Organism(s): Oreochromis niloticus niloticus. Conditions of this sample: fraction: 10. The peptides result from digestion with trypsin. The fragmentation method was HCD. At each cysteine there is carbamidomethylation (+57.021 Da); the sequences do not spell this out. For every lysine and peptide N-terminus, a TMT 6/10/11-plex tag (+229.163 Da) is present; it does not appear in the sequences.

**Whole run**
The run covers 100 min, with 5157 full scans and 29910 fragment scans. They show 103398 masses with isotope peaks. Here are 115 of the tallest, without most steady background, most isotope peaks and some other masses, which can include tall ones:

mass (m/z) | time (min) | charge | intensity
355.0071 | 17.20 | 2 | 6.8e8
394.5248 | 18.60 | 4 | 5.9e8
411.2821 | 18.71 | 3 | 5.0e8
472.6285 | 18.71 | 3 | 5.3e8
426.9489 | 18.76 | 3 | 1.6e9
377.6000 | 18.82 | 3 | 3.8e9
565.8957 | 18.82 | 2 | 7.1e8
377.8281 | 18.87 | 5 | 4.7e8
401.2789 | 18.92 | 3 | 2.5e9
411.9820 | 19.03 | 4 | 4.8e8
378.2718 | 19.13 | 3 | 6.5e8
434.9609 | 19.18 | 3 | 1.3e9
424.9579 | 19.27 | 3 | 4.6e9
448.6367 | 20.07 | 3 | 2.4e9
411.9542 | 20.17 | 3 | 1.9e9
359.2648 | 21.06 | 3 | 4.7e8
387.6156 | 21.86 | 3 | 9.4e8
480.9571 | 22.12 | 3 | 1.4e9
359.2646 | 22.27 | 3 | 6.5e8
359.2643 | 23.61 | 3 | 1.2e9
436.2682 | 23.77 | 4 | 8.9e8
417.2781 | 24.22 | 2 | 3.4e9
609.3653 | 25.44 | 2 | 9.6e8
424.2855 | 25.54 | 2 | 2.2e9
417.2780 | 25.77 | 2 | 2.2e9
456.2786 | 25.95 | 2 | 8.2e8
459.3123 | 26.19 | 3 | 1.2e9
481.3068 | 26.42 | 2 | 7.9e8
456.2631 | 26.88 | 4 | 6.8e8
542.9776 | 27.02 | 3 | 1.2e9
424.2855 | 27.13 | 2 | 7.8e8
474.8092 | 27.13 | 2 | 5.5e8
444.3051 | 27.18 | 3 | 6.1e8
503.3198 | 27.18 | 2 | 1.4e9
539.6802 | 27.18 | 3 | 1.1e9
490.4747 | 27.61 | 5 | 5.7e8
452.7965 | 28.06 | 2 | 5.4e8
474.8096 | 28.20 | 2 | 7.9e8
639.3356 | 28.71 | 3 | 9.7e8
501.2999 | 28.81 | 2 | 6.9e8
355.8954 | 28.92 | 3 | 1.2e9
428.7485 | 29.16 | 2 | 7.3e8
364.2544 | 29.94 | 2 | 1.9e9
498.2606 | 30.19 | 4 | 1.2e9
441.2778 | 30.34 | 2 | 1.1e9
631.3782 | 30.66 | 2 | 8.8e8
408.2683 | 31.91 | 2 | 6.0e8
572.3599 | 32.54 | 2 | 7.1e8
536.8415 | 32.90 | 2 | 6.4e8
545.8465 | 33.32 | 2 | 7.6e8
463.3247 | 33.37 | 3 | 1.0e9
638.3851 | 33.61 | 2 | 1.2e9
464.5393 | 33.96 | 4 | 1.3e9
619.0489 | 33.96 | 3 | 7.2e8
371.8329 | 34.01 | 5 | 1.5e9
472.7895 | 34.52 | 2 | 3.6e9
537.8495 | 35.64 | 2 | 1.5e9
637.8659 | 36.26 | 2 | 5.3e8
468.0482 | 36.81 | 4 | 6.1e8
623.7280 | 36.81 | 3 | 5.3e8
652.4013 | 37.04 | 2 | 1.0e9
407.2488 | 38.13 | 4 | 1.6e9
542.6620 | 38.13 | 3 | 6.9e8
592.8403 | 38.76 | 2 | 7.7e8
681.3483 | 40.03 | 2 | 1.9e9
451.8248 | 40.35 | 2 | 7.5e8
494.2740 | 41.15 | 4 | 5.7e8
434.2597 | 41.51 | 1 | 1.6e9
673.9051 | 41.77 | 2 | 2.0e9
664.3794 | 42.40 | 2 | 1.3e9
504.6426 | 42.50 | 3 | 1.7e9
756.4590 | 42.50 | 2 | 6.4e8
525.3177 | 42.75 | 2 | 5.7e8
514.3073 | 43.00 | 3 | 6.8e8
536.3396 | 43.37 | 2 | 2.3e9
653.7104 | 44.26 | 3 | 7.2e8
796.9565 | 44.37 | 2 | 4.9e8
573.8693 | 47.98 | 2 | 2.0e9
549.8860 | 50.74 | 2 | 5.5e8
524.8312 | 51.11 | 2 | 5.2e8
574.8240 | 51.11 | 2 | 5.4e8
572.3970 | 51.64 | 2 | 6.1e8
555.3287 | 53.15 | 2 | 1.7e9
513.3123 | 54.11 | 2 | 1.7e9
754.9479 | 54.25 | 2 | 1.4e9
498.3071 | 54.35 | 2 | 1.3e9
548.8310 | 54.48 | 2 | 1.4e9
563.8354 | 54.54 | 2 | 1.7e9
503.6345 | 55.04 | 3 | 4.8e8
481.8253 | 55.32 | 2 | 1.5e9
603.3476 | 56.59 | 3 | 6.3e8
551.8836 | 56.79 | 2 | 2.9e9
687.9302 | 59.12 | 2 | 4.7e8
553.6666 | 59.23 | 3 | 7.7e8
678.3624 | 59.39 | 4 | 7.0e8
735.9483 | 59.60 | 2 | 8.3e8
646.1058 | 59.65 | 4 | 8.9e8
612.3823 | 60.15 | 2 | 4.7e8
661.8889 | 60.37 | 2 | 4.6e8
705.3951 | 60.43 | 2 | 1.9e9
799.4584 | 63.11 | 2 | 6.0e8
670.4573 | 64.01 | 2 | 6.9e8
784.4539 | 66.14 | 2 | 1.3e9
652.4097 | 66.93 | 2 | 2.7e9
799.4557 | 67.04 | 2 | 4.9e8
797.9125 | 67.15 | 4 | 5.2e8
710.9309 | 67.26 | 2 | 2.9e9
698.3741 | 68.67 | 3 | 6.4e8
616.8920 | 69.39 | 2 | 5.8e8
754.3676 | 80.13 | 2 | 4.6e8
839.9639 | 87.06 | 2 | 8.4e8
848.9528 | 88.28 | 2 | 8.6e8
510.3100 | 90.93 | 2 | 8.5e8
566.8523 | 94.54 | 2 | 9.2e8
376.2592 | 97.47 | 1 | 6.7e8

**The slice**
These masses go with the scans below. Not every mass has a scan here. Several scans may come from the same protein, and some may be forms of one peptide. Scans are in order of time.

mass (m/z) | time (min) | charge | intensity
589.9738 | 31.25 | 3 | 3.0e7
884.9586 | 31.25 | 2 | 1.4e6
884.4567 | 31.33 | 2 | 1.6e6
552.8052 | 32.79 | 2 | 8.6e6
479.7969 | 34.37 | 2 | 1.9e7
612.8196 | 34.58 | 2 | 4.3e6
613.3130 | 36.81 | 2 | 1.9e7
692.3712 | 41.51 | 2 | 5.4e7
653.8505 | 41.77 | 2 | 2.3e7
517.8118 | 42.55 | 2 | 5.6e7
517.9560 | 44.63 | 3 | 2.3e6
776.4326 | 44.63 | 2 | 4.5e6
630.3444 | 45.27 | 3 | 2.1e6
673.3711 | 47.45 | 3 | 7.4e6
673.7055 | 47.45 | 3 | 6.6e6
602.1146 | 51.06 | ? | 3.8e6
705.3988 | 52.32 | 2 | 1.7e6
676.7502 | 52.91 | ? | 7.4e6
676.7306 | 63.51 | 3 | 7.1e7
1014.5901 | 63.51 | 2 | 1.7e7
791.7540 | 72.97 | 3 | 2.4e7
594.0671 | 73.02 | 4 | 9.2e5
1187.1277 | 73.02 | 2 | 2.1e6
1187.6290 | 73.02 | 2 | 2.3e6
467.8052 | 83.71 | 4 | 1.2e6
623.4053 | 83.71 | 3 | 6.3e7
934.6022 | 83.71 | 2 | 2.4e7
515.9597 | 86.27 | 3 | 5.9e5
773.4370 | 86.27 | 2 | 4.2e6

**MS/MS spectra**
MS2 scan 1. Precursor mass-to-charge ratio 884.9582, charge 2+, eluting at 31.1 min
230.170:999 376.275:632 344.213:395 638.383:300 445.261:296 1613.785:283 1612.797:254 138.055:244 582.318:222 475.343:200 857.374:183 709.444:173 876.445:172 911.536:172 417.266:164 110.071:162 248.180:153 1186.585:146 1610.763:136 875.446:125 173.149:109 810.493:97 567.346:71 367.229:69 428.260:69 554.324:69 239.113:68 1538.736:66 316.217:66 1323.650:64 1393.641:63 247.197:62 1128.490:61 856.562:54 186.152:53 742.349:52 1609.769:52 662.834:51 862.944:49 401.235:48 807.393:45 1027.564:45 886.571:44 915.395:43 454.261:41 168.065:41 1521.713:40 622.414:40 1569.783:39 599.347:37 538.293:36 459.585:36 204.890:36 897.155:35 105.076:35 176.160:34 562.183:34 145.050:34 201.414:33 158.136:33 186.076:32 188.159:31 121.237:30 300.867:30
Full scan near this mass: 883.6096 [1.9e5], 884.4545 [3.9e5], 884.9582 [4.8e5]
What it could be: {"NTHCDTTSFVK with an M+1 precursor": 0.99}
Peak annotations: {"Imm-H": 110.071, "cleaved tag": 230.170, "int. TH": 239.113, "a1": 316.217, "b1": 344.213, "y1": 376.275, "a2": 417.266, "b2": 445.261, "y2": 475.343, "a3": 554.324, "b3": 582.318, "y3": 622.414, "y4": 709.444, "b4": 742.349, "y5": 810.493, "b5": 857.374, "parent-H2O 2+": 875.446, "y6": 911.536, "b8-H2O": 1128.490, "y8": 1186.585, "y9": 1323.650}

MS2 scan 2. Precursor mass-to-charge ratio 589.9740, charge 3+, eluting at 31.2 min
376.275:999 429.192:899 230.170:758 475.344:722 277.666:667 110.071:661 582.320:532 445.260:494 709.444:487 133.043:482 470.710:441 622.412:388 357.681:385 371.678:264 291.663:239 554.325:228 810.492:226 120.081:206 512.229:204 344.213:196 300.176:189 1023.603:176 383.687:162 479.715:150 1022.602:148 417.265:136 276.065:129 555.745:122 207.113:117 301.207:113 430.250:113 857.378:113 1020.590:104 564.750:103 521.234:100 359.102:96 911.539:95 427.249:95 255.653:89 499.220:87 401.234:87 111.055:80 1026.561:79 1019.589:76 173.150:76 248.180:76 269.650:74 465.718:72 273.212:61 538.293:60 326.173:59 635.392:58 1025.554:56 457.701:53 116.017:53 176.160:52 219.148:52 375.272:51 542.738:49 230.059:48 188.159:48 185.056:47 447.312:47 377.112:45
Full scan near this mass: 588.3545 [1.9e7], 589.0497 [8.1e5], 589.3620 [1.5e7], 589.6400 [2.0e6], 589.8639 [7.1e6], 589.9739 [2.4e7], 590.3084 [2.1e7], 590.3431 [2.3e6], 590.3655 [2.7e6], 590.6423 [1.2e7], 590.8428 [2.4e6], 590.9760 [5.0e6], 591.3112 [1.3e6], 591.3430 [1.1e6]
What it could be: {"NTHCDTTSFVK": 0.99}
Peak annotations: {"Imm-H": 110.071, "Imm-F": 120.081, "Imm-C(cam)": 133.043, "cleaved tag": 230.170, "int. CD": 276.065, "b3 2+": 291.663, "b1": 344.213, "int. CDT-H2O": 359.102, "b4 2+": 371.678, "y1": 376.275, "int. CDT": 377.112, "a2": 417.265, "b2-H2O": 427.249, "b5 2+": 429.192, "b2": 445.260, "b6-H2O 2+": 470.710, "y2": 475.344, "b6 2+": 479.715, "b7-H2O 2+": 521.234, "a3": 554.325, "b8-H2O 2+": 564.750, "b3": 582.320, "y3": 622.412, "y4": 709.444, "y5": 810.492, "b5": 857.378, "y6": 911.539, "y7": 1026.561}

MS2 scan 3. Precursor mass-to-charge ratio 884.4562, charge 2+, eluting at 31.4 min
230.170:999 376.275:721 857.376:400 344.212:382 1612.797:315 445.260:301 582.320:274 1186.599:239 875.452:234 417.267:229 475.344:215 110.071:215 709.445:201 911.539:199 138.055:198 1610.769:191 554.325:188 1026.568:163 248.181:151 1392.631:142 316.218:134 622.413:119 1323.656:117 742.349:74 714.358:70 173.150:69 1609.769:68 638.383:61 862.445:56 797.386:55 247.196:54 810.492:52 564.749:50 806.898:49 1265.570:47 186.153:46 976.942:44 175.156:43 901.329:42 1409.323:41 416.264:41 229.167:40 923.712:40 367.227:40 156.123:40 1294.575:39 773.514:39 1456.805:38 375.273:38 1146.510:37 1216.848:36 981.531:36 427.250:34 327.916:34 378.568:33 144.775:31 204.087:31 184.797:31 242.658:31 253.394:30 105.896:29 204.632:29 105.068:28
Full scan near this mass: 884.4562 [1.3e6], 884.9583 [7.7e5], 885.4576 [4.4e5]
The same neutral mass as scan 2, in a different charge state and at about the same time. The peaks in common include that scan's b5, y1, y2, y3, y4, y5, y6 and y7.
What it could be: {"NTHCDTTSFVK": 0.99}
Peak annotations: {"Imm-H": 110.071, "cleaved tag": 230.170, "a1": 316.218, "b1": 344.212, "y1": 376.275, "a2": 417.267, "b2-H2O": 427.250, "b2": 445.260, "y2": 475.344, "a3": 554.325, "b8-H2O 2+": 564.749, "b3": 582.320, "y3": 622.413, "y4": 709.445, "a4": 714.358, "b4": 742.349, "y5": 810.492, "b5": 857.376, "parent-H2O 2+": 875.452, "y6": 911.539, "y7": 1026.568, "b8": 1146.510, "y8": 1186.599, "y9": 1323.656, "b10": 1392.631}

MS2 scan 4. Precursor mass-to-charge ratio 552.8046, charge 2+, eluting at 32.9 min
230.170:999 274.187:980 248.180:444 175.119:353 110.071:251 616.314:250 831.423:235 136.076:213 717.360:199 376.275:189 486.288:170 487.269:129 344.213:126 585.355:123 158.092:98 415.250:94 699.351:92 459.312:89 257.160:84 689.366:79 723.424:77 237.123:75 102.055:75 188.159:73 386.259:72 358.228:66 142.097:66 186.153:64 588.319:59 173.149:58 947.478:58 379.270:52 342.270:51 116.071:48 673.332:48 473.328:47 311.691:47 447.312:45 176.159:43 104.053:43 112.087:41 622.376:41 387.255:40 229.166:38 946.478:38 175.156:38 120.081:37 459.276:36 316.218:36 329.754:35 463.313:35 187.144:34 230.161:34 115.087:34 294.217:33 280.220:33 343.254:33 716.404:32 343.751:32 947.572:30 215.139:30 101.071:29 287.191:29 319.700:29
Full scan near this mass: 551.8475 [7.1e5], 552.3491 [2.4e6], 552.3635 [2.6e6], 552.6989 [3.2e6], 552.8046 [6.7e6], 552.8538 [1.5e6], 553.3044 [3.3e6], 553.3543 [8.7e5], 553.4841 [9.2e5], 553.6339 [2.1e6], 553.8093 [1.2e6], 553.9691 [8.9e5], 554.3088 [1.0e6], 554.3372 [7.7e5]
What it could be: {"NAAVMDVR": 0.90}
Peak annotations: {"Imm-M": 104.053, "Imm-R-NH3": 112.087, "y1-NH3": 158.092, "y1": 175.119, "cleaved tag": 230.170, "y2-NH3": 257.160, "y2": 274.187, "a1": 316.218, "b1": 344.213, "a2": 387.255, "b2": 415.250, "b3": 486.288, "b4": 585.355, "y6-NH3": 673.332, "b6": 831.423}

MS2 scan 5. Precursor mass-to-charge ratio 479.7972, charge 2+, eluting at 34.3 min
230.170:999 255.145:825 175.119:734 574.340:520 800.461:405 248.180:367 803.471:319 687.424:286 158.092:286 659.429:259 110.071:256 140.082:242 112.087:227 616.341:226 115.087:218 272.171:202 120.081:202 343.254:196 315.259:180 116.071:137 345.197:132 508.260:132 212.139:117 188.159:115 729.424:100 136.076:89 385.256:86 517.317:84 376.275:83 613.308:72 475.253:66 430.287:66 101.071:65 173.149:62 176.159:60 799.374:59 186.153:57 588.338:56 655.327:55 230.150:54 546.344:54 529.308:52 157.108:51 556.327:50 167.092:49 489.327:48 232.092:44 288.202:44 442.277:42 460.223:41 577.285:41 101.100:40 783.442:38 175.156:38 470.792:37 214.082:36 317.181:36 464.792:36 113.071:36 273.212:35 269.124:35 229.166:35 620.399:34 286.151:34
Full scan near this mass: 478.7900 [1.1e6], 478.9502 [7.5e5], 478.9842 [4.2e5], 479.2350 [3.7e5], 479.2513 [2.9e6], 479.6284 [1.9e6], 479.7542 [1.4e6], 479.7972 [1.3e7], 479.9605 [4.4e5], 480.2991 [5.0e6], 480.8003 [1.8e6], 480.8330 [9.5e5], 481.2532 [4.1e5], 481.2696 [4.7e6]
What it could be: {"ISSGIPR": 0.60, "ISSGLPR": 0.40}
Peak annotations, assuming the first: {"Imm-R-NH3": 112.087, "y1-H2O": 157.108, "y1-NH3": 158.092, "y1": 175.119, "int. SSG-H2O": 214.082, "cleaved tag": 230.170, "int. SSG": 232.092, "y2-NH3": 255.145, "y2": 272.171, "a1": 315.259, "b1": 343.254, "y3": 385.256, "b2": 430.287, "y4": 442.277, "parent-H2O 2+": 470.792, "a3": 489.327, "b3": 517.317, "y5": 529.308, "a4": 546.344, "b4-H2O": 556.327, "b4": 574.340, "y6": 616.341, "a5": 659.429, "b5": 687.424}

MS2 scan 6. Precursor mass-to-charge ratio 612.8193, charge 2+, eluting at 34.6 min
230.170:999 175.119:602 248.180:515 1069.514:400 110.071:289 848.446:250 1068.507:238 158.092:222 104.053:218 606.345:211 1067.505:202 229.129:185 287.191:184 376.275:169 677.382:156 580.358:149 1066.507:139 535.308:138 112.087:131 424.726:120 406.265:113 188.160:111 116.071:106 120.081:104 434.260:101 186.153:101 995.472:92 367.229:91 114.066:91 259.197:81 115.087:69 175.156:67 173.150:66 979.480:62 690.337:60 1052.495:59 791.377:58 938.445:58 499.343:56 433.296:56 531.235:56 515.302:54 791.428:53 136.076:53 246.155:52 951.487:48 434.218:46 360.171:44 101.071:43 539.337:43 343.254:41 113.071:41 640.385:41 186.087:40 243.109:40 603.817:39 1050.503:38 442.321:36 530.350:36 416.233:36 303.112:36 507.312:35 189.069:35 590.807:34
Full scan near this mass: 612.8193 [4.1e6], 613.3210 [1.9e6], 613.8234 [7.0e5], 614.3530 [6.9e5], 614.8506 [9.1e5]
What it could be: {"GFTAANGMAR": 0.99}
Peak annotations: {"Imm-M": 104.053, "Imm-R-NH3": 112.087, "Imm-F": 120.081, "y1-NH3": 158.092, "y1": 175.119, "y2-NH3": 229.129, "cleaved tag": 230.170, "int. ANG": 243.109, "y2": 246.155, "a1": 259.197, "b1": 287.191, "int. NGM": 303.112, "y3-NH3": 360.171, "a2": 406.265, "y4": 434.218, "b2": 434.260, "a3": 507.312, "y5-NH3": 531.235, "b3": 535.308, "parent-H2O 2+": 603.817, "b4": 606.345, "b5": 677.382, "y7": 690.337, "y8": 791.377, "b6": 791.428, "b7": 848.446, "y9": 938.445, "a8": 951.487, "b8": 979.480}

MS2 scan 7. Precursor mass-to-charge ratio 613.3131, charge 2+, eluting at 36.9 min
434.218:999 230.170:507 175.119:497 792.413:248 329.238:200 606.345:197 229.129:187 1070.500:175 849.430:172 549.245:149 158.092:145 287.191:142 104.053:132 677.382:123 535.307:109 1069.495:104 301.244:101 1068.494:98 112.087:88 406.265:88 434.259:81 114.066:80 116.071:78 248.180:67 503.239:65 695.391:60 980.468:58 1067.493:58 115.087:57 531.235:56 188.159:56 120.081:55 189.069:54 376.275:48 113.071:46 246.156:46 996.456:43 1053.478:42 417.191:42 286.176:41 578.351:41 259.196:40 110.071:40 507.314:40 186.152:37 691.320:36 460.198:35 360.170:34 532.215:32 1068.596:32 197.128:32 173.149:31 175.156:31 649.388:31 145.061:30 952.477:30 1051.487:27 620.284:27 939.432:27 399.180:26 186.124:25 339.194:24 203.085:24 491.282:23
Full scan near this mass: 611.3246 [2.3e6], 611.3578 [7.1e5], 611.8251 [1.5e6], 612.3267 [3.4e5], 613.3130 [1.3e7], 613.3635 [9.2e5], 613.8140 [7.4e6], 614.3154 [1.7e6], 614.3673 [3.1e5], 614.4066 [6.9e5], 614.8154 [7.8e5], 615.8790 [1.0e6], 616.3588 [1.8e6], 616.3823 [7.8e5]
Relative to scan 6, the neutral mass is about 0.99 Da heavier. Shared peaks include scan 6's b1, b2, b3, b4, b5, y1, y2 and y4. Moved by the same mass: that scan's b6 to 792.413, b7 to 849.430, b8 to 980.468, y7 to 691.320, y9 to 939.432.
What it could be: {"GFTAAN[Deamidated]GMAR": 0.99}
Peak annotations: {"Imm-M": 104.053, "Imm-R-NH3": 112.087, "Imm-F": 120.081, "y1-NH3": 158.092, "y1": 175.119, "int. GM": 189.069, "int. MA": 203.085, "y2-NH3": 229.129, "cleaved tag": 230.170, "y2": 246.156, "a1": 259.196, "b1": 287.191, "y3-NH3": 360.170, "a2": 406.265, "y4-NH3": 417.191, "y4": 434.218, "b2": 434.259, "a3": 507.314, "y5-NH3": 532.215, "b3": 535.307, "y5": 549.245, "a4": 578.351, "b4": 606.345, "y6": 620.284, "a5": 649.388, "b5": 677.382, "y7": 691.320, "b6": 792.413, "b7": 849.430, "y9": 939.432, "a8": 952.477, "b8": 980.468}

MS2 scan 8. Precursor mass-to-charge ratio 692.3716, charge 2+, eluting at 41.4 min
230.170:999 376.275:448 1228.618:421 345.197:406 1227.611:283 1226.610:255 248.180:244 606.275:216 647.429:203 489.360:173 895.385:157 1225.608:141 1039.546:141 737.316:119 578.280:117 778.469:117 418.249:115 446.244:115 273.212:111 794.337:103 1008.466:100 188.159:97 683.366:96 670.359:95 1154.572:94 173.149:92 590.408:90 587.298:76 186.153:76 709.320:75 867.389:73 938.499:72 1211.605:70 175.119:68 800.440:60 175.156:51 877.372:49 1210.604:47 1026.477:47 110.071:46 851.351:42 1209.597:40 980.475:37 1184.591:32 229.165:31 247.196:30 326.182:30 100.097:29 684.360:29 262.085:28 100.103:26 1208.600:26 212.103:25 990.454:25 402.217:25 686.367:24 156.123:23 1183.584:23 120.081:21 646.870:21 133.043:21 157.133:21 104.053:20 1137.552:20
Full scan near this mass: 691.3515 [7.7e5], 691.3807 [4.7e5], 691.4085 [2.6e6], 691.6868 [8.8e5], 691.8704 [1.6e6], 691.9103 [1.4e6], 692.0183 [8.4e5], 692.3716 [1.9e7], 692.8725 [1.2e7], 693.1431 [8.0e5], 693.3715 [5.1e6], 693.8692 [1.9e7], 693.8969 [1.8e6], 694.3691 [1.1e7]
What it could be: {"DTCMGTLK": 0.99}
Peak annotations: {"Imm-M": 104.053, "Imm-C(cam)": 133.043, "cleaved tag": 230.170, "int. TC": 262.085, "b1": 345.197, "y1": 376.275, "a2": 418.249, "b2": 446.244, "y2": 489.360, "a3": 578.280, "y3": 590.408, "b3": 606.275, "y4": 647.429, "parent-H2O 2+": 683.366, "a4": 709.320, "b4": 737.316, "y5": 778.469, "b5": 794.337, "a6": 867.389, "b6-H2O": 877.372, "b6": 895.385, "y6": 938.499, "a7": 980.475, "b7-H2O": 990.454, "b7": 1008.466, "y7": 1039.546}

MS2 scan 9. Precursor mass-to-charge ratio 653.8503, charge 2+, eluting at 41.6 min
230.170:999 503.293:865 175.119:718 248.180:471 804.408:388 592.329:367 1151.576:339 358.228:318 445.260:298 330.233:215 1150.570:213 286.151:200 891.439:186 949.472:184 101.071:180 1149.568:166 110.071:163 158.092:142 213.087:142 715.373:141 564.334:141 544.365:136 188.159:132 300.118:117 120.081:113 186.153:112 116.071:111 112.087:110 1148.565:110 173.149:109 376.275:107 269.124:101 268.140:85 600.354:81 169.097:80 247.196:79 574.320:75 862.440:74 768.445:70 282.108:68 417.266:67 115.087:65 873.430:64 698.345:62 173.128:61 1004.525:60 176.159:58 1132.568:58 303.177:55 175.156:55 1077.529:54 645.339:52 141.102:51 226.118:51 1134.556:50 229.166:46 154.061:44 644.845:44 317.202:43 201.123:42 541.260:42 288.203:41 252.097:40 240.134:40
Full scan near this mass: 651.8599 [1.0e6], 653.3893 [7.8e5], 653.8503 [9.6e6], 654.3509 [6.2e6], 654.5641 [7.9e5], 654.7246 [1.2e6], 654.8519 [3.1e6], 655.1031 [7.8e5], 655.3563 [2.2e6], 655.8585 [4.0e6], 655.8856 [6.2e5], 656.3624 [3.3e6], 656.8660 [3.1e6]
What it could be: {"QSFPDSLQR": 0.99}
Peak annotations: {"Imm-Q": 101.071, "Imm-R-NH3": 112.087, "Imm-F": 120.081, "y1-NH3": 158.092, "int. SL-CO": 173.128, "y1": 175.119, "int. SL": 201.123, "int. PD": 213.087, "cleaved tag": 230.170, "int. PDS-H2O": 282.108, "y2-NH3": 286.151, "int. PDS": 300.118, "y2": 303.177, "a1": 330.233, "b1": 358.228, "a2": 417.266, "b2": 445.260, "y4": 503.293, "int. PDSLQ": 541.260, "a3": 564.334, "b3-H2O": 574.320, "b3": 592.329, "parent-H2O 2+": 644.845, "parent-NH3 2+": 645.339, "y6-NH3": 698.345, "y6": 715.373, "b5": 804.408, "y7": 862.440, "b6-H2O": 873.430, "b6": 891.439, "y8": 949.472, "b7": 1004.525}

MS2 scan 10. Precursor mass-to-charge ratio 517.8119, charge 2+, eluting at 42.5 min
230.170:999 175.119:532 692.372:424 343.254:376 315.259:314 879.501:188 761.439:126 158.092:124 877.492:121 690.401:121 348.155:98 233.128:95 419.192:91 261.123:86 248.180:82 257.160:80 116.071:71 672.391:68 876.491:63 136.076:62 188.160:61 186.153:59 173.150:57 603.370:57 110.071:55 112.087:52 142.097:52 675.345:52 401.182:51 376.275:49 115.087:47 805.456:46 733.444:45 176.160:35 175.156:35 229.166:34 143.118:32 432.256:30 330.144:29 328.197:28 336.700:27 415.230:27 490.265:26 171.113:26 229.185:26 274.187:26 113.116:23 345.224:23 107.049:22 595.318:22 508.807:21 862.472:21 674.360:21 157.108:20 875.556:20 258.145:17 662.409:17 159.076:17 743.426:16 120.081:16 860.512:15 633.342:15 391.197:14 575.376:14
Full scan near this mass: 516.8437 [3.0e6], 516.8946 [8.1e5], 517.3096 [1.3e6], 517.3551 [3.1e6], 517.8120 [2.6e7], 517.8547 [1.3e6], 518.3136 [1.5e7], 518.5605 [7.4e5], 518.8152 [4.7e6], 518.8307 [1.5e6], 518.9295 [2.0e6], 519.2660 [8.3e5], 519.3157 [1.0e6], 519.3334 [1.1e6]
What it could be: {"LPYSAVR": 0.99}
Peak annotations: {"Imm-R-NH3": 112.087, "Imm-Y": 136.076, "int. AV-CO": 143.118, "y1-H2O": 157.108, "y1-NH3": 158.092, "int. SA": 159.076, "int. AV": 171.113, "y1": 175.119, "cleaved tag": 230.170, "int. PY-CO": 233.128, "y2-NH3": 257.160, "int. SAV": 258.145, "int. PY": 261.123, "y2": 274.187, "a1": 315.259, "y3-NH3": 328.197, "int. PYS-H2O": 330.144, "b1": 343.254, "y3": 345.224, "int. PYS": 348.155, "y4-NH3": 415.230, "int. PYSA": 419.192, "y4": 432.256, "parent-H2O 2+": 508.807, "a3": 575.376, "y5": 595.318, "b3": 603.370, "a4": 662.409, "b4-H2O": 672.391, "y6-H2O": 674.360, "y6-NH3": 675.345, "b4": 690.401, "y6": 692.372, "a5": 733.444, "b5-H2O": 743.426, "b5": 761.439, "b6": 860.512}

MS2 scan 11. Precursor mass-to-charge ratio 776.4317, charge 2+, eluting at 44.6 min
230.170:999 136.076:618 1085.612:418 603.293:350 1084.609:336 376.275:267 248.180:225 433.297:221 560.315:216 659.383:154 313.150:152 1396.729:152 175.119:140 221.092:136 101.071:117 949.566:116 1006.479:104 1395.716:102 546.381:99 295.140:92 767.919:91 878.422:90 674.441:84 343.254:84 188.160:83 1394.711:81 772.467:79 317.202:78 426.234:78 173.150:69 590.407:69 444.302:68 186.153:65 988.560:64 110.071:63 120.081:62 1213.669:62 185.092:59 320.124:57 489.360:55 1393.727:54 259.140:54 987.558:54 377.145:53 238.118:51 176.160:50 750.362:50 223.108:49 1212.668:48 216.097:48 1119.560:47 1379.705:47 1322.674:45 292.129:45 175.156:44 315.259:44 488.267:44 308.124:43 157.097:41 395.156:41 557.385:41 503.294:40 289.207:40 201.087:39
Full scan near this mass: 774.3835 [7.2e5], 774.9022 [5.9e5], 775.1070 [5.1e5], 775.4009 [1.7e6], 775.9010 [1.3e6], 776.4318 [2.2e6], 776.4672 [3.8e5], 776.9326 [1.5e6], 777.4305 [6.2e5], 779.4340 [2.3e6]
What it could be: {"SGNDFQQLGK": 0.99}
Peak annotations: {"Imm-Q": 101.071, "Imm-F": 120.081, "cleaved tag": 230.170, "a1": 289.207, "b1": 317.202, "y1": 376.275, "int. NDF": 377.145, "y2": 433.297, "b3": 488.267, "y3": 546.381, "b4": 603.293, "y4": 674.441, "b5": 750.362, "parent-NH3 2+": 767.919, "b6": 878.422, "y6": 949.566, "b7": 1006.479, "b8": 1119.560}

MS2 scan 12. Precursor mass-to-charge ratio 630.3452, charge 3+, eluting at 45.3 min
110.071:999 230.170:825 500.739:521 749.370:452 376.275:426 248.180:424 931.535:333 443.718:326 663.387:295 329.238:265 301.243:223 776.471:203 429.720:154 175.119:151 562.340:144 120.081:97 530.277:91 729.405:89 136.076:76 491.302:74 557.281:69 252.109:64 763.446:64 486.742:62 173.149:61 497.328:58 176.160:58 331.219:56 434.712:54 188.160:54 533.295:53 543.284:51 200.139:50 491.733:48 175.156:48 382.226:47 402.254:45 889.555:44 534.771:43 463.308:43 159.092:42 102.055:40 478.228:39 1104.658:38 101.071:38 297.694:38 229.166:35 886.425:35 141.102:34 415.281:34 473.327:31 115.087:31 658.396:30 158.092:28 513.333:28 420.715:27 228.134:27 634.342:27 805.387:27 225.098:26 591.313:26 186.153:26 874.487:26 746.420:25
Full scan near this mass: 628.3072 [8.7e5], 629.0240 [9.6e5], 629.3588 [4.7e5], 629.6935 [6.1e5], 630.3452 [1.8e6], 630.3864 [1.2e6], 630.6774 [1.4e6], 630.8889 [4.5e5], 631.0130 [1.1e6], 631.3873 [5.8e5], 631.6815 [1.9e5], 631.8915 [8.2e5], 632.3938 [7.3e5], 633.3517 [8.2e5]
What it could be: {"TAMTDHNILTADK": 0.99}
Peak annotations: {"Imm-H": 110.071, "int. NI-CO": 200.139, "int. NI": 228.134, "cleaved tag": 230.170, "int. HN": 252.109, "b1": 331.219, "y1": 376.275, "b2": 402.254, "b6-H2O 2+": 434.712, "b6 2+": 443.718, "y2": 491.302, "b7-H2O 2+": 491.733, "b7 2+": 500.739, "b3": 533.295, "b8 2+": 557.281, "y3": 562.340, "b4": 634.342, "y4": 663.387, "b5": 749.370, "y5": 776.471, "b6": 886.425, "y6": 889.555}

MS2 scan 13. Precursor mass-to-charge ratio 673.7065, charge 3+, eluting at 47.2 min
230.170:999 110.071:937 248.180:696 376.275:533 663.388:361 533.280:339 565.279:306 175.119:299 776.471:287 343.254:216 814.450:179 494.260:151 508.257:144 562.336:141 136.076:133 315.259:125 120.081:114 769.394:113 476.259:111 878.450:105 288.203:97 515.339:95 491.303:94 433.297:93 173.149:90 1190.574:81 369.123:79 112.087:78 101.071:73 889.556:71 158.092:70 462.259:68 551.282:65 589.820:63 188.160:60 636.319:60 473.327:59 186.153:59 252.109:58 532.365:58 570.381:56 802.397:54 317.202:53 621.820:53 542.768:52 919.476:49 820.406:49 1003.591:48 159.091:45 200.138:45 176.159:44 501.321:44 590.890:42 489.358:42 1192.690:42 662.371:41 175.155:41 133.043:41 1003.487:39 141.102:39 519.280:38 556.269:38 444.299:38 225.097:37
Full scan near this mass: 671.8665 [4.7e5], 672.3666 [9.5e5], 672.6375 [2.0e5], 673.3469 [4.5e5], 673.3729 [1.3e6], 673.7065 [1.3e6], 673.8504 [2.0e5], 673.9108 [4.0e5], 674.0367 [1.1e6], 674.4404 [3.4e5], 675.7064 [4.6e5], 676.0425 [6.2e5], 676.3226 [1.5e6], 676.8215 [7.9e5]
What it could be: {"ITAM[Oxidation]TDHNILTADK with an M+1 precursor": 0.99}
Peak annotations: {"Imm-H": 110.071, "cleaved tag": 230.170, "int. HN": 252.109, "a1": 315.259, "b1": 343.254, "y1": 376.275, "b2": 444.299, "y2": 491.303, "b7 2+": 508.257, "b3": 515.339, "b8-H2O 2+": 556.269, "y3": 562.336, "b8 2+": 565.279, "b9 2+": 621.820, "b4": 662.371, "y4": 663.388, "y5": 776.471, "b6-CH4SO": 814.450, "b6": 878.450, "y6": 889.556, "y7": 1003.591}

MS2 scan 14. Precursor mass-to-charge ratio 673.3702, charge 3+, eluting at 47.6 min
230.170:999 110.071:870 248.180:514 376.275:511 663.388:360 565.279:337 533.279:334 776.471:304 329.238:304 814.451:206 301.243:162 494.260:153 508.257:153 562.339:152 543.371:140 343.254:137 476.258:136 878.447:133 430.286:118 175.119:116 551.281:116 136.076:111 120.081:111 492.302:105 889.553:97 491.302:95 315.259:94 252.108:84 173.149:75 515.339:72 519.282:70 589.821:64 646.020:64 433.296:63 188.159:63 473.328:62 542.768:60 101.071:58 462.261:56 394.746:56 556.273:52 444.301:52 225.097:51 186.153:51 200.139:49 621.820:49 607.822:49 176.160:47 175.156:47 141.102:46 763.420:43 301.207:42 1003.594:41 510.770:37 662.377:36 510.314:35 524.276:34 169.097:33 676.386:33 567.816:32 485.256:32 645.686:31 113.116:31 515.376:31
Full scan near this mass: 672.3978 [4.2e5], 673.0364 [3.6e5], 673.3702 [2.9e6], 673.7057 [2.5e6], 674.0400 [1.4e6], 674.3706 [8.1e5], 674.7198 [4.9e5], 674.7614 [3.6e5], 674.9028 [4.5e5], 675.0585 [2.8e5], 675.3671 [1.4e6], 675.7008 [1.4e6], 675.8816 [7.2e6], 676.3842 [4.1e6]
Compared with scan 12, the neutral mass is about 129.07 Da heavier. Shared peaks include scan 12's y1, y2, y3, y4, y5 and y6. Shifted by that mass, divided by the ion's charge: that scan's b3 to 662.377 (b4 here), b4 to 763.420 (b5 here), b5 to 878.447 (b6 here), b6 2+ to 508.257 (b7 2+ here), b7 2+ to 565.279 (b8 2+ here).
What it could be: {"ITAM[Oxidation]TDHNILTADK": 0.99}
Peak annotations: {"Imm-H": 110.071, "cleaved tag": 230.170, "int. HN": 252.108, "a1": 315.259, "b1": 343.254, "y1": 376.275, "b2": 444.301, "y2": 491.302, "b7 2+": 508.257, "b3": 515.339, "b8-H2O 2+": 556.273, "y3": 562.339, "b8 2+": 565.279, "b9 2+": 621.820, "b4": 662.377, "y4": 663.388, "b5": 763.420, "y5": 776.471, "b6-CH4SO": 814.451, "b6": 878.447, "y6": 889.553, "y7": 1003.594}

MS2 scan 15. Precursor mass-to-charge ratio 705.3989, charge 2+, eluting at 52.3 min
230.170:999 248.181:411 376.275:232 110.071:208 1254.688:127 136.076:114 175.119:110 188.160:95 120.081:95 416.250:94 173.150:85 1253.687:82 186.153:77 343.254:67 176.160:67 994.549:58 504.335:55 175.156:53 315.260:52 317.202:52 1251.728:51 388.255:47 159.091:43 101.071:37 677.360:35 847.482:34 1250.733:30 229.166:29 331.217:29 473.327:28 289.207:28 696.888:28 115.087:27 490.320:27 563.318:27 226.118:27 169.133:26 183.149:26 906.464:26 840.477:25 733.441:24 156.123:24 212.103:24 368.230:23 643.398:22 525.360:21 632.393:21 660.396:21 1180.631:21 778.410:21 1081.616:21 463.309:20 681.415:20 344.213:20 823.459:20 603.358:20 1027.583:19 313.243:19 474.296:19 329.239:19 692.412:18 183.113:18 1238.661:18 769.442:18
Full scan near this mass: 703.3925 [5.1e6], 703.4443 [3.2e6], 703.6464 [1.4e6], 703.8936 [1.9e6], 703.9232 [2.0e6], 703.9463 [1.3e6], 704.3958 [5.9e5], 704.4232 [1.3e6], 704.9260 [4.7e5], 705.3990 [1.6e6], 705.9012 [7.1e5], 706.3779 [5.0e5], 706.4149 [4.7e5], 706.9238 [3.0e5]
What it could be: {"WFSQQQK": 0.95}
Peak annotations: {"Imm-Q": 101.071, "Imm-F": 120.081, "Imm-W": 159.091, "cleaved tag": 230.170, "y1": 376.275, "a1": 388.255, "b1": 416.250, "y2": 504.335, "b2": 563.318, "y3": 632.393, "parent-NH3 2+": 696.888, "b4": 778.410, "y5": 847.482, "b5": 906.464, "y6": 994.549}

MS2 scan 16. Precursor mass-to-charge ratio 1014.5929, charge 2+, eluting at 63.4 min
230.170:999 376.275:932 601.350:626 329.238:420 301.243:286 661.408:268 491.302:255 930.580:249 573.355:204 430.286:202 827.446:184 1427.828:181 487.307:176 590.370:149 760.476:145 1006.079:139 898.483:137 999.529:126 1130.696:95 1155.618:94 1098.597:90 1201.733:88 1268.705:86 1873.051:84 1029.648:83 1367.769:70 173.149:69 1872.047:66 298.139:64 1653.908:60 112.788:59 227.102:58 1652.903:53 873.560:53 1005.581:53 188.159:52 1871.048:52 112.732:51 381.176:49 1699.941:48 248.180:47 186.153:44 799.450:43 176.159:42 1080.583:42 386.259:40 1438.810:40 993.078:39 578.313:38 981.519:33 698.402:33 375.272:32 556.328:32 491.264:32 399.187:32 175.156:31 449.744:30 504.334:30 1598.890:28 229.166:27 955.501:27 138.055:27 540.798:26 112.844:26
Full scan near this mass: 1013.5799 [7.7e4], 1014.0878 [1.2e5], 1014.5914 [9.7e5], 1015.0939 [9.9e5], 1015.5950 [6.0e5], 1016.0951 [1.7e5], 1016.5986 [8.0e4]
What it could be: {"VTGNPEATVGLVAVDK": 0.99}
Peak annotations: {"int. PE": 227.102, "cleaved tag": 230.170, "int. PEA": 298.139, "a1": 301.243, "b1": 329.238, "y1": 376.275, "int. PEAT": 399.187, "b2": 430.286, "b3": 487.307, "y2": 491.302, "a4": 573.355, "y3": 590.370, "b4": 601.350, "y4": 661.408, "b5": 698.402, "y5": 760.476, "a6": 799.450, "b6": 827.446, "y6": 873.560, "b7": 898.483, "y7": 930.580, "b8-H2O": 981.519, "b8": 999.529, "parent-H2O 2+": 1005.581, "parent-NH3 2+": 1006.079, "y8": 1029.648, "b9-H2O": 1080.583, "b9": 1098.597, "y9": 1130.696, "b10": 1155.618, "y10": 1201.733, "b11": 1268.705, "b12": 1367.769, "y12": 1427.828, "b13": 1438.810, "y14": 1598.890, "b15": 1652.903, "b15 isotope": 1653.908, "y15": 1699.941}

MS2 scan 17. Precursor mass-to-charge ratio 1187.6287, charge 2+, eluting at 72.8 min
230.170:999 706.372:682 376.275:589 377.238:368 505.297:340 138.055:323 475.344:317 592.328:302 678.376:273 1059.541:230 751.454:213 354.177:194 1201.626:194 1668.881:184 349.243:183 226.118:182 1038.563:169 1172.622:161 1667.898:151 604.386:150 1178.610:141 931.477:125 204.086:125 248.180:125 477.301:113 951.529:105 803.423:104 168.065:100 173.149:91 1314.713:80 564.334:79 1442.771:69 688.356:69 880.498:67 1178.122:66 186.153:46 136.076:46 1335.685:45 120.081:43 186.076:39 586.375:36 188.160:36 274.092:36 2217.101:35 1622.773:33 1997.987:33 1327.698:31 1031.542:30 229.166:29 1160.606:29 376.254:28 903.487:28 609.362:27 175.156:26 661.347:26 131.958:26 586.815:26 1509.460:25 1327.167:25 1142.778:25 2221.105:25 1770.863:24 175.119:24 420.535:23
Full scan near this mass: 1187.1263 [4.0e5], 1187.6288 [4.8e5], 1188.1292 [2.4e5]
What it could be: {"FQSNPQQIYSAEFEVK with an M+1 precursor": 0.99}
Peak annotations: {"Imm-F": 120.081, "Imm-Y": 136.076, "int. PQ": 226.118, "cleaved tag": 230.170, "a1": 349.243, "int. PQQ": 354.177, "y1": 376.275, "b1": 377.238, "y2": 475.344, "a2": 477.301, "b2": 505.297, "a3": 564.334, "y3-H2O": 586.375, "b3": 592.328, "y3": 604.386, "a4": 678.376, "b4-H2O": 688.356, "b4": 706.372, "y4": 751.454, "b5": 803.423, "y5": 880.498, "a6": 903.487, "b6": 931.477, "y6": 951.529, "a7": 1031.542, "y7": 1038.563, "b7": 1059.541, "b8": 1172.622, "parent-H2O 2+": 1178.122, "parent-NH3 2+": 1178.610, "y8": 1201.626, "y9": 1314.713, "b9": 1335.685, "y10": 1442.771, "b15": 1997.987}

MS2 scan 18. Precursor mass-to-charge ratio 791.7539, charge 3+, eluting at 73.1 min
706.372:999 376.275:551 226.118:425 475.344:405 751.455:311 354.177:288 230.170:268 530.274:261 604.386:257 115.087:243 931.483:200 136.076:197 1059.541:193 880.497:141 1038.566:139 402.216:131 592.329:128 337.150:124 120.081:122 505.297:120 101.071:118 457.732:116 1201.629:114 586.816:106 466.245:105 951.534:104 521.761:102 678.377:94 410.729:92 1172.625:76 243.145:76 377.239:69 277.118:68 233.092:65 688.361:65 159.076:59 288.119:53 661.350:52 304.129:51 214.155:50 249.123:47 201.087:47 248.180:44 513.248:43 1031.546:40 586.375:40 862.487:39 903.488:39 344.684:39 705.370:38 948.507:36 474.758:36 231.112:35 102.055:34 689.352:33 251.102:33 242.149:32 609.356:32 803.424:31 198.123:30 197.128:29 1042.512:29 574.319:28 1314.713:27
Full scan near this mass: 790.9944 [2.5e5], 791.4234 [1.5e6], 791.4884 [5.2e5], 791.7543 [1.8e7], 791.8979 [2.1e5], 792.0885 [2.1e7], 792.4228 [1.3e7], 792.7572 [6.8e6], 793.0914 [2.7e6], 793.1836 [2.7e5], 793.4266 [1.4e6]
What it could be: {"FQSNPQQIYSAEFEVK": 0.99}
Peak annotations: {"Imm-Q": 101.071, "Imm-E": 102.055, "Imm-F": 120.081, "Imm-Y": 136.076, "int. SA": 159.076, "int. PQ-CO": 198.123, "int. AE": 201.087, "int. QI-CO": 214.155, "int. PQ": 226.118, "cleaved tag": 230.170, "int. YS-H2O": 233.092, "int. QI": 242.149, "int. EF-CO": 249.123, "int. YS": 251.102, "int. EF": 277.118, "int. SAE": 288.119, "int. PQQ": 354.177, "y1": 376.275, "b1": 377.239, "y2": 475.344, "b2": 505.297, "b3-H2O": 574.319, "y3-H2O": 586.375, "b3": 592.329, "y3": 604.386, "a4": 678.377, "b4-H2O": 688.361, "b4": 706.372, "y4": 751.455, "b5": 803.424, "y5-H2O": 862.487, "y5": 880.497, "a6": 903.488, "b6": 931.483, "y6": 951.534, "a7": 1031.546, "y7": 1038.566, "b7-NH3": 1042.512, "b7": 1059.541, "b8": 1172.625, "y8": 1201.629, "y9": 1314.713}

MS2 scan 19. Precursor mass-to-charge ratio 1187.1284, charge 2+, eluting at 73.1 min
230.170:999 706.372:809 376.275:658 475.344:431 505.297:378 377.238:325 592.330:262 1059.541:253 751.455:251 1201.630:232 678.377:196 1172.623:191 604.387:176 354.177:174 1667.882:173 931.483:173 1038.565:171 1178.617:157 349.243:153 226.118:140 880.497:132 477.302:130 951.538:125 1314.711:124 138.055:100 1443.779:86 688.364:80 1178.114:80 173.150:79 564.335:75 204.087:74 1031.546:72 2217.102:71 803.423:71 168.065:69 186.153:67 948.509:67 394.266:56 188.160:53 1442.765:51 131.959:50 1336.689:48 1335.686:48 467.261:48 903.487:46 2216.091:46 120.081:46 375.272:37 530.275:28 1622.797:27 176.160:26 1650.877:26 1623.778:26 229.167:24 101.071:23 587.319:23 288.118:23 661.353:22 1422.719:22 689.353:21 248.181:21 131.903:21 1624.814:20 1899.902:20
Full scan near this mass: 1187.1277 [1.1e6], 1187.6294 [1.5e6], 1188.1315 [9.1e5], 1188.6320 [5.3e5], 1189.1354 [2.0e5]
The same neutral mass as scan 18, in a different charge state and at about the same time. Recurring here: that scan's y2, y3, y4, y5, y6, y7, y8 and y9.
What it could be: {"FQSNPQQIYSAEFEVK": 0.99}
Peak annotations: {"Imm-Q": 101.071, "Imm-F": 120.081, "int. PQ": 226.118, "cleaved tag": 230.170, "int. SAE": 288.118, "a1": 349.243, "int. PQQ": 354.177, "y1": 376.275, "b1": 377.238, "int. PQQI": 467.261, "y2": 475.344, "a2": 477.302, "b2": 505.297, "a3": 564.335, "b3": 592.330, "y3": 604.387, "a4": 678.377, "b4-H2O": 688.364, "b4": 706.372, "y4": 751.455, "b5": 803.423, "y5": 880.497, "a6": 903.487, "b6": 931.483, "y6": 951.538, "a7": 1031.546, "y7": 1038.565, "b7": 1059.541, "b8": 1172.623, "parent-H2O 2+": 1178.114, "parent-NH3 2+": 1178.617, "y8": 1201.630, "y9": 1314.711, "b9": 1335.686, "b9 isotope": 1336.689, "b10": 1422.719, "y10": 1442.765, "y10 isotope": 1443.779, "b12": 1622.797, "y12": 1667.882}

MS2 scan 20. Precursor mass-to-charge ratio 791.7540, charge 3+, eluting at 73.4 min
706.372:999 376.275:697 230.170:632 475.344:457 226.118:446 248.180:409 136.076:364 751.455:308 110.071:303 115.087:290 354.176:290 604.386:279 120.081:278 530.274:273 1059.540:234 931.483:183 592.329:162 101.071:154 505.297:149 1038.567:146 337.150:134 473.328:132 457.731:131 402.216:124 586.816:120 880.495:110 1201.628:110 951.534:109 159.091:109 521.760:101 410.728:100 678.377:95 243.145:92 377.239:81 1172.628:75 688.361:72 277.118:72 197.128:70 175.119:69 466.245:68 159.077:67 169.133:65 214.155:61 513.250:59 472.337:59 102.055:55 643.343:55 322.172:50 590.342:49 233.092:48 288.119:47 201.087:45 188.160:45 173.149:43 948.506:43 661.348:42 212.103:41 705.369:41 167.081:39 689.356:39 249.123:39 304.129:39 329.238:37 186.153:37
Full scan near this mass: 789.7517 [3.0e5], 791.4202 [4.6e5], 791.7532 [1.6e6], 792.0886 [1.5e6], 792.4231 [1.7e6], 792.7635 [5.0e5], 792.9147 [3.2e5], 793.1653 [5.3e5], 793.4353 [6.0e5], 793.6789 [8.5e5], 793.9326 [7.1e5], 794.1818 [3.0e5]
Same precursor as scan 18 and at about the same time. The peaks in common include that scan's y1, y2, y3, y4, y5, y6, y7 and y8.
What it could be: {"FQSNPQQIYSAEFEVK": 0.99}
Peak annotations: {"Imm-Q": 101.071, "Imm-E": 102.055, "Imm-F": 120.081, "Imm-Y": 136.076, "int. SA": 159.077, "int. AE": 201.087, "int. NP": 212.103, "int. PQ": 226.118, "cleaved tag": 230.170, "int. EF-CO": 249.123, "int. EF": 277.118, "int. SAE": 288.119, "int. PQQ": 354.176, "y1": 376.275, "b1": 377.239, "y2": 475.344, "b2": 505.297, "b3": 592.329, "y3": 604.386, "a4": 678.377, "b4-H2O": 688.361, "b4": 706.372, "y4": 751.455, "y5": 880.495, "b6": 931.483, "y6": 951.534, "y7": 1038.567, "b7": 1059.540, "b8": 1172.628, "y8": 1201.628}

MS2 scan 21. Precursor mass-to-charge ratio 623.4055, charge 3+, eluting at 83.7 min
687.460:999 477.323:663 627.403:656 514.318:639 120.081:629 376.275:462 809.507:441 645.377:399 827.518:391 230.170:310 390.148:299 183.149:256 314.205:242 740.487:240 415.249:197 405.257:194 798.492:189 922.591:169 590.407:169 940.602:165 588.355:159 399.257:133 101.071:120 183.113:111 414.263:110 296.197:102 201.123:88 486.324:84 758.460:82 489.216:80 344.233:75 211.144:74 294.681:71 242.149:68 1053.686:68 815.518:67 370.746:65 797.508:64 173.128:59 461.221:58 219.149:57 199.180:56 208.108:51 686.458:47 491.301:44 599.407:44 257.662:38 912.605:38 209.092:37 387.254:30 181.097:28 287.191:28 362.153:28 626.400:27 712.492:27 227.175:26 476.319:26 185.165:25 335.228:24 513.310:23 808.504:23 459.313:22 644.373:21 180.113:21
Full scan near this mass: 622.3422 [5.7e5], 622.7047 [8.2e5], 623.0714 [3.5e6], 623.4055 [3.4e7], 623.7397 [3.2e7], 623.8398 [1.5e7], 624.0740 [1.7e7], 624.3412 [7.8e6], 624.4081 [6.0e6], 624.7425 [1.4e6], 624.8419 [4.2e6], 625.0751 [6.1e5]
What it could be: {"GQVLISLIQPITK": 0.99}
Peak annotations: {"Imm-Q": 101.071, "int. IS-CO": 173.128, "int. IS-H2O": 183.113, "int. PI-CO": 183.149, "int. LI-CO": 199.180, "int. IS": 201.123, "int. PI": 211.144, "int. LI": 227.175, "cleaved tag": 230.170, "int. IQ": 242.149, "b1": 287.191, "int. LIS-H2O": 296.197, "int. LIS": 314.205, "y4-H2O 2+": 335.228, "y4 2+": 344.233, "y1": 376.275, "a2": 387.254, "y5-H2O 2+": 399.257, "b2": 415.249, "y2-H2O": 459.313, "y2": 477.323, "a3": 486.324, "b3": 514.318, "y3": 590.407, "a4": 599.407, "b4": 627.403, "y4": 687.460, "a5": 712.492, "b5": 740.487, "y5-H2O": 797.508, "y5-NH3": 798.492, "b6-H2O": 809.507, "y5": 815.518, "b6": 827.518, "a7": 912.605, "b7-H2O": 922.591, "b7": 940.602, "b8": 1053.686}

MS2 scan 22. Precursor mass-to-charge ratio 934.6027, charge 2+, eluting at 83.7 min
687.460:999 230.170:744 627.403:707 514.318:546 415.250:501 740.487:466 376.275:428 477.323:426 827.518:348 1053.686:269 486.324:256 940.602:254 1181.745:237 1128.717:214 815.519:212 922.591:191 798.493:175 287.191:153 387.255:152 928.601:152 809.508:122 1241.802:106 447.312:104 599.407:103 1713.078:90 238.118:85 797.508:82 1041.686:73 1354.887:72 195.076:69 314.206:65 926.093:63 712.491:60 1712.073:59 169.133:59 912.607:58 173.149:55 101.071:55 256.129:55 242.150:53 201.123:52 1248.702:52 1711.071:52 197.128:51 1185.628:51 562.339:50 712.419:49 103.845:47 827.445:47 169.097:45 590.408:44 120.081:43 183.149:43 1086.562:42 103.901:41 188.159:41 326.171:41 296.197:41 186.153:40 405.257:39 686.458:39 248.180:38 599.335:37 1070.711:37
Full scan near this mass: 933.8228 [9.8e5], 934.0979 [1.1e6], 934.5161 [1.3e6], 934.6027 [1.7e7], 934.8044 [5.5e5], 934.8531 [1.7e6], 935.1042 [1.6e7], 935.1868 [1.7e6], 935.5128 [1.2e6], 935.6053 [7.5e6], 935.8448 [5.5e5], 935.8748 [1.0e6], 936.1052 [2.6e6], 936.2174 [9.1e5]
Same neutral mass as scan 21, in a different charge state and at about the same time. The peaks in common include scan 21's b6, b7, b8, y1, y2, y3, y4 and y5.
What it could be: {"GQVLISLIQPITK": 0.99}
Peak annotations: {"Imm-Q": 101.071, "int. IS": 201.123, "cleaved tag": 230.170, "int. IQ": 242.150, "b1": 287.191, "int. LIS-H2O": 296.197, "int. LIS": 314.206, "y1": 376.275, "a2": 387.255, "b2": 415.250, "y2": 477.323, "a3": 486.324, "b3": 514.318, "y3": 590.408, "a4": 599.407, "b4": 627.403, "y4": 687.460, "a5": 712.491, "b5": 740.487, "y5-H2O": 797.508, "y5-NH3": 798.493, "b6-H2O": 809.508, "y5": 815.519, "b6": 827.518, "a7": 912.607, "b7-H2O": 922.591, "parent-NH3 2+": 926.093, "y6": 928.601, "b7": 940.602, "y7": 1041.686, "b8": 1053.686, "y8": 1128.717, "b9": 1181.745, "y9": 1241.802, "y10": 1354.887}

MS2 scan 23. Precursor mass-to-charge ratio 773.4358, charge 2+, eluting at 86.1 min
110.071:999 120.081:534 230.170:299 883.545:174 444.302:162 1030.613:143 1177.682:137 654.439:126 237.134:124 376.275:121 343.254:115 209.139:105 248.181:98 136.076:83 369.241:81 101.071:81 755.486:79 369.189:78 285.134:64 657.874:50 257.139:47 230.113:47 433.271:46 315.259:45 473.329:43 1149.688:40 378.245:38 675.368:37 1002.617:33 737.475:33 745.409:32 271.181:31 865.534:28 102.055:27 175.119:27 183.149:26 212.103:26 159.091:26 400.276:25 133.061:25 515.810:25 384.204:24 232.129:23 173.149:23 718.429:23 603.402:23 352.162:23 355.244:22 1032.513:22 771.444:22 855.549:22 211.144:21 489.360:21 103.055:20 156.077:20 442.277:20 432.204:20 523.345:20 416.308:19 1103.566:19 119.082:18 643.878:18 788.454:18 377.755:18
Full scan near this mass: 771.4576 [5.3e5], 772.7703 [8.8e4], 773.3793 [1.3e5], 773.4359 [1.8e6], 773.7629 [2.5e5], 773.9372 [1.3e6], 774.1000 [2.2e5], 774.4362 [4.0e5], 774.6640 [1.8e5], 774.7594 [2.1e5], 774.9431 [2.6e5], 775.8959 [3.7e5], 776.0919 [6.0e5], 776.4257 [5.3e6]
What it could be: {"LTPLTQFFHVN": 0.99}
Peak annotations: {"Imm-Q": 101.071, "Imm-H": 110.071, "Imm-F": 120.081, "y1": 133.061, "int. PL-CO": 183.149, "int. HV-CO": 209.139, "int. PL": 211.144, "int. TQ-H2O": 212.103, "int. TQ": 230.113, "cleaved tag": 230.170, "y2": 232.129, "int. HV": 237.134, "int. FH-CO": 257.139, "int. FH": 285.134, "a1": 315.259, "b1": 343.254, "y3-NH3": 352.162, "y3": 369.189, "int. FHV": 384.204, "a2": 416.308, "int. FFH": 432.204, "b2": 444.302, "b3-H2O": 523.345, "b4": 654.439, "b9 2+": 657.874, "b5-H2O": 737.475, "b5": 755.486, "a6": 855.549, "b6-H2O": 865.534, "b6": 883.545, "a7": 1002.617, "b7": 1030.613, "a8": 1149.688, "b8": 1177.682}

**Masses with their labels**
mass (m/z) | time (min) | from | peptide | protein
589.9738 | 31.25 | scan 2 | NTHCDTTSFVK | Complement C3 (A0A669BCM3)
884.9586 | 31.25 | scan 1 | NTHCDTTSFVK with an M+1 precursor | Complement C3 (A0A669BCM3)
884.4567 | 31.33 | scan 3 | NTHCDTTSFVK | Complement C3 (A0A669BCM3)
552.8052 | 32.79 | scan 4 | NAAVMDVR | Complement C3 (A0A669BCM3)
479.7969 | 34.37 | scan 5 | ISSGIPR (I or L uncertain) | a variant or close relative of Complement C3 (A0A669BCM3)
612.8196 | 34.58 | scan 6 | GFTAANGMAR | Complement C3 (A0A669BCM3)
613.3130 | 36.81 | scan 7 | GFTAAN[Deamidated]GMAR | Complement C3 (A0A669BCM3)
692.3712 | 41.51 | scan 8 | DTCMGTLK | Complement C3 (A0A669BCM3)
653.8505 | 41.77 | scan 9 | QSFPDSLQR | Complement C3 (A0A669BCM3)
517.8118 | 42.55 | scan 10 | LPYSAVR | Complement C3 (A0A669BCM3)
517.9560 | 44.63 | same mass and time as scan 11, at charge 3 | SGNDFQQLGK | Complement C3 (A0A669BCM3)
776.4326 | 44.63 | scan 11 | SGNDFQQLGK | Complement C3 (A0A669BCM3)
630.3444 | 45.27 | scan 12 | TAMTDHNILTADK | Complement C3 (A0A669BCM3)
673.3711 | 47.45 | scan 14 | ITAM[Oxidation]TDHNILTADK | Complement C3 (A0A669BCM3)
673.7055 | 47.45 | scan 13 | ITAM[Oxidation]TDHNILTADK with an M+1 precursor | Complement C3 (A0A669BCM3)
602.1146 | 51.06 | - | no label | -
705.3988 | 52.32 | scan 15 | WFSQQQK | a variant or close relative of Complement C3 (A0A669BCM3)
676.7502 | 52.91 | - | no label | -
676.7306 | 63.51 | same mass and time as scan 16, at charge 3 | VTGNPEATVGLVAVDK | Complement C3 (A0A669BCM3)
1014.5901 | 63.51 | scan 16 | VTGNPEATVGLVAVDK | Complement C3 (A0A669BCM3)
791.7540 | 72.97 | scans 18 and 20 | FQSNPQQIYSAEFEVK | Complement C3 (A0A669BCM3)
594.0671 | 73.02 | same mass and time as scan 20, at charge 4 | FQSNPQQIYSAEFEVK | Complement C3 (A0A669BCM3)
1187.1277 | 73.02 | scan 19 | FQSNPQQIYSAEFEVK | Complement C3 (A0A669BCM3)
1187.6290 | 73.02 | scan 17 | FQSNPQQIYSAEFEVK with an M+1 precursor | Complement C3 (A0A669BCM3)
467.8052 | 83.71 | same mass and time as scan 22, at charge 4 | GQVLISLIQPITK | Complement C3 (A0A669BCM3)
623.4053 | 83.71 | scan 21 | GQVLISLIQPITK | Complement C3 (A0A669BCM3)
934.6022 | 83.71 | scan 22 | GQVLISLIQPITK | Complement C3 (A0A669BCM3)
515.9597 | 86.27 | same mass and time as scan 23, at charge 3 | LTPLTQFFHVN | Complement C3 (A0A669BCM3)
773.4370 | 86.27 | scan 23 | LTPLTQFFHVN | Complement C3 (A0A669BCM3)

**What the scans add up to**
- Scans 1, 2, 3, 4, 5, 6, 7, 8, 9, 10, 11, 12, 13, 14, 15, 16, 17, 18, 19, 20, 21, 22 and 23: 15 peptides of Complement C3 (LOC100700974, A0A669BCM3) or of its close relatives.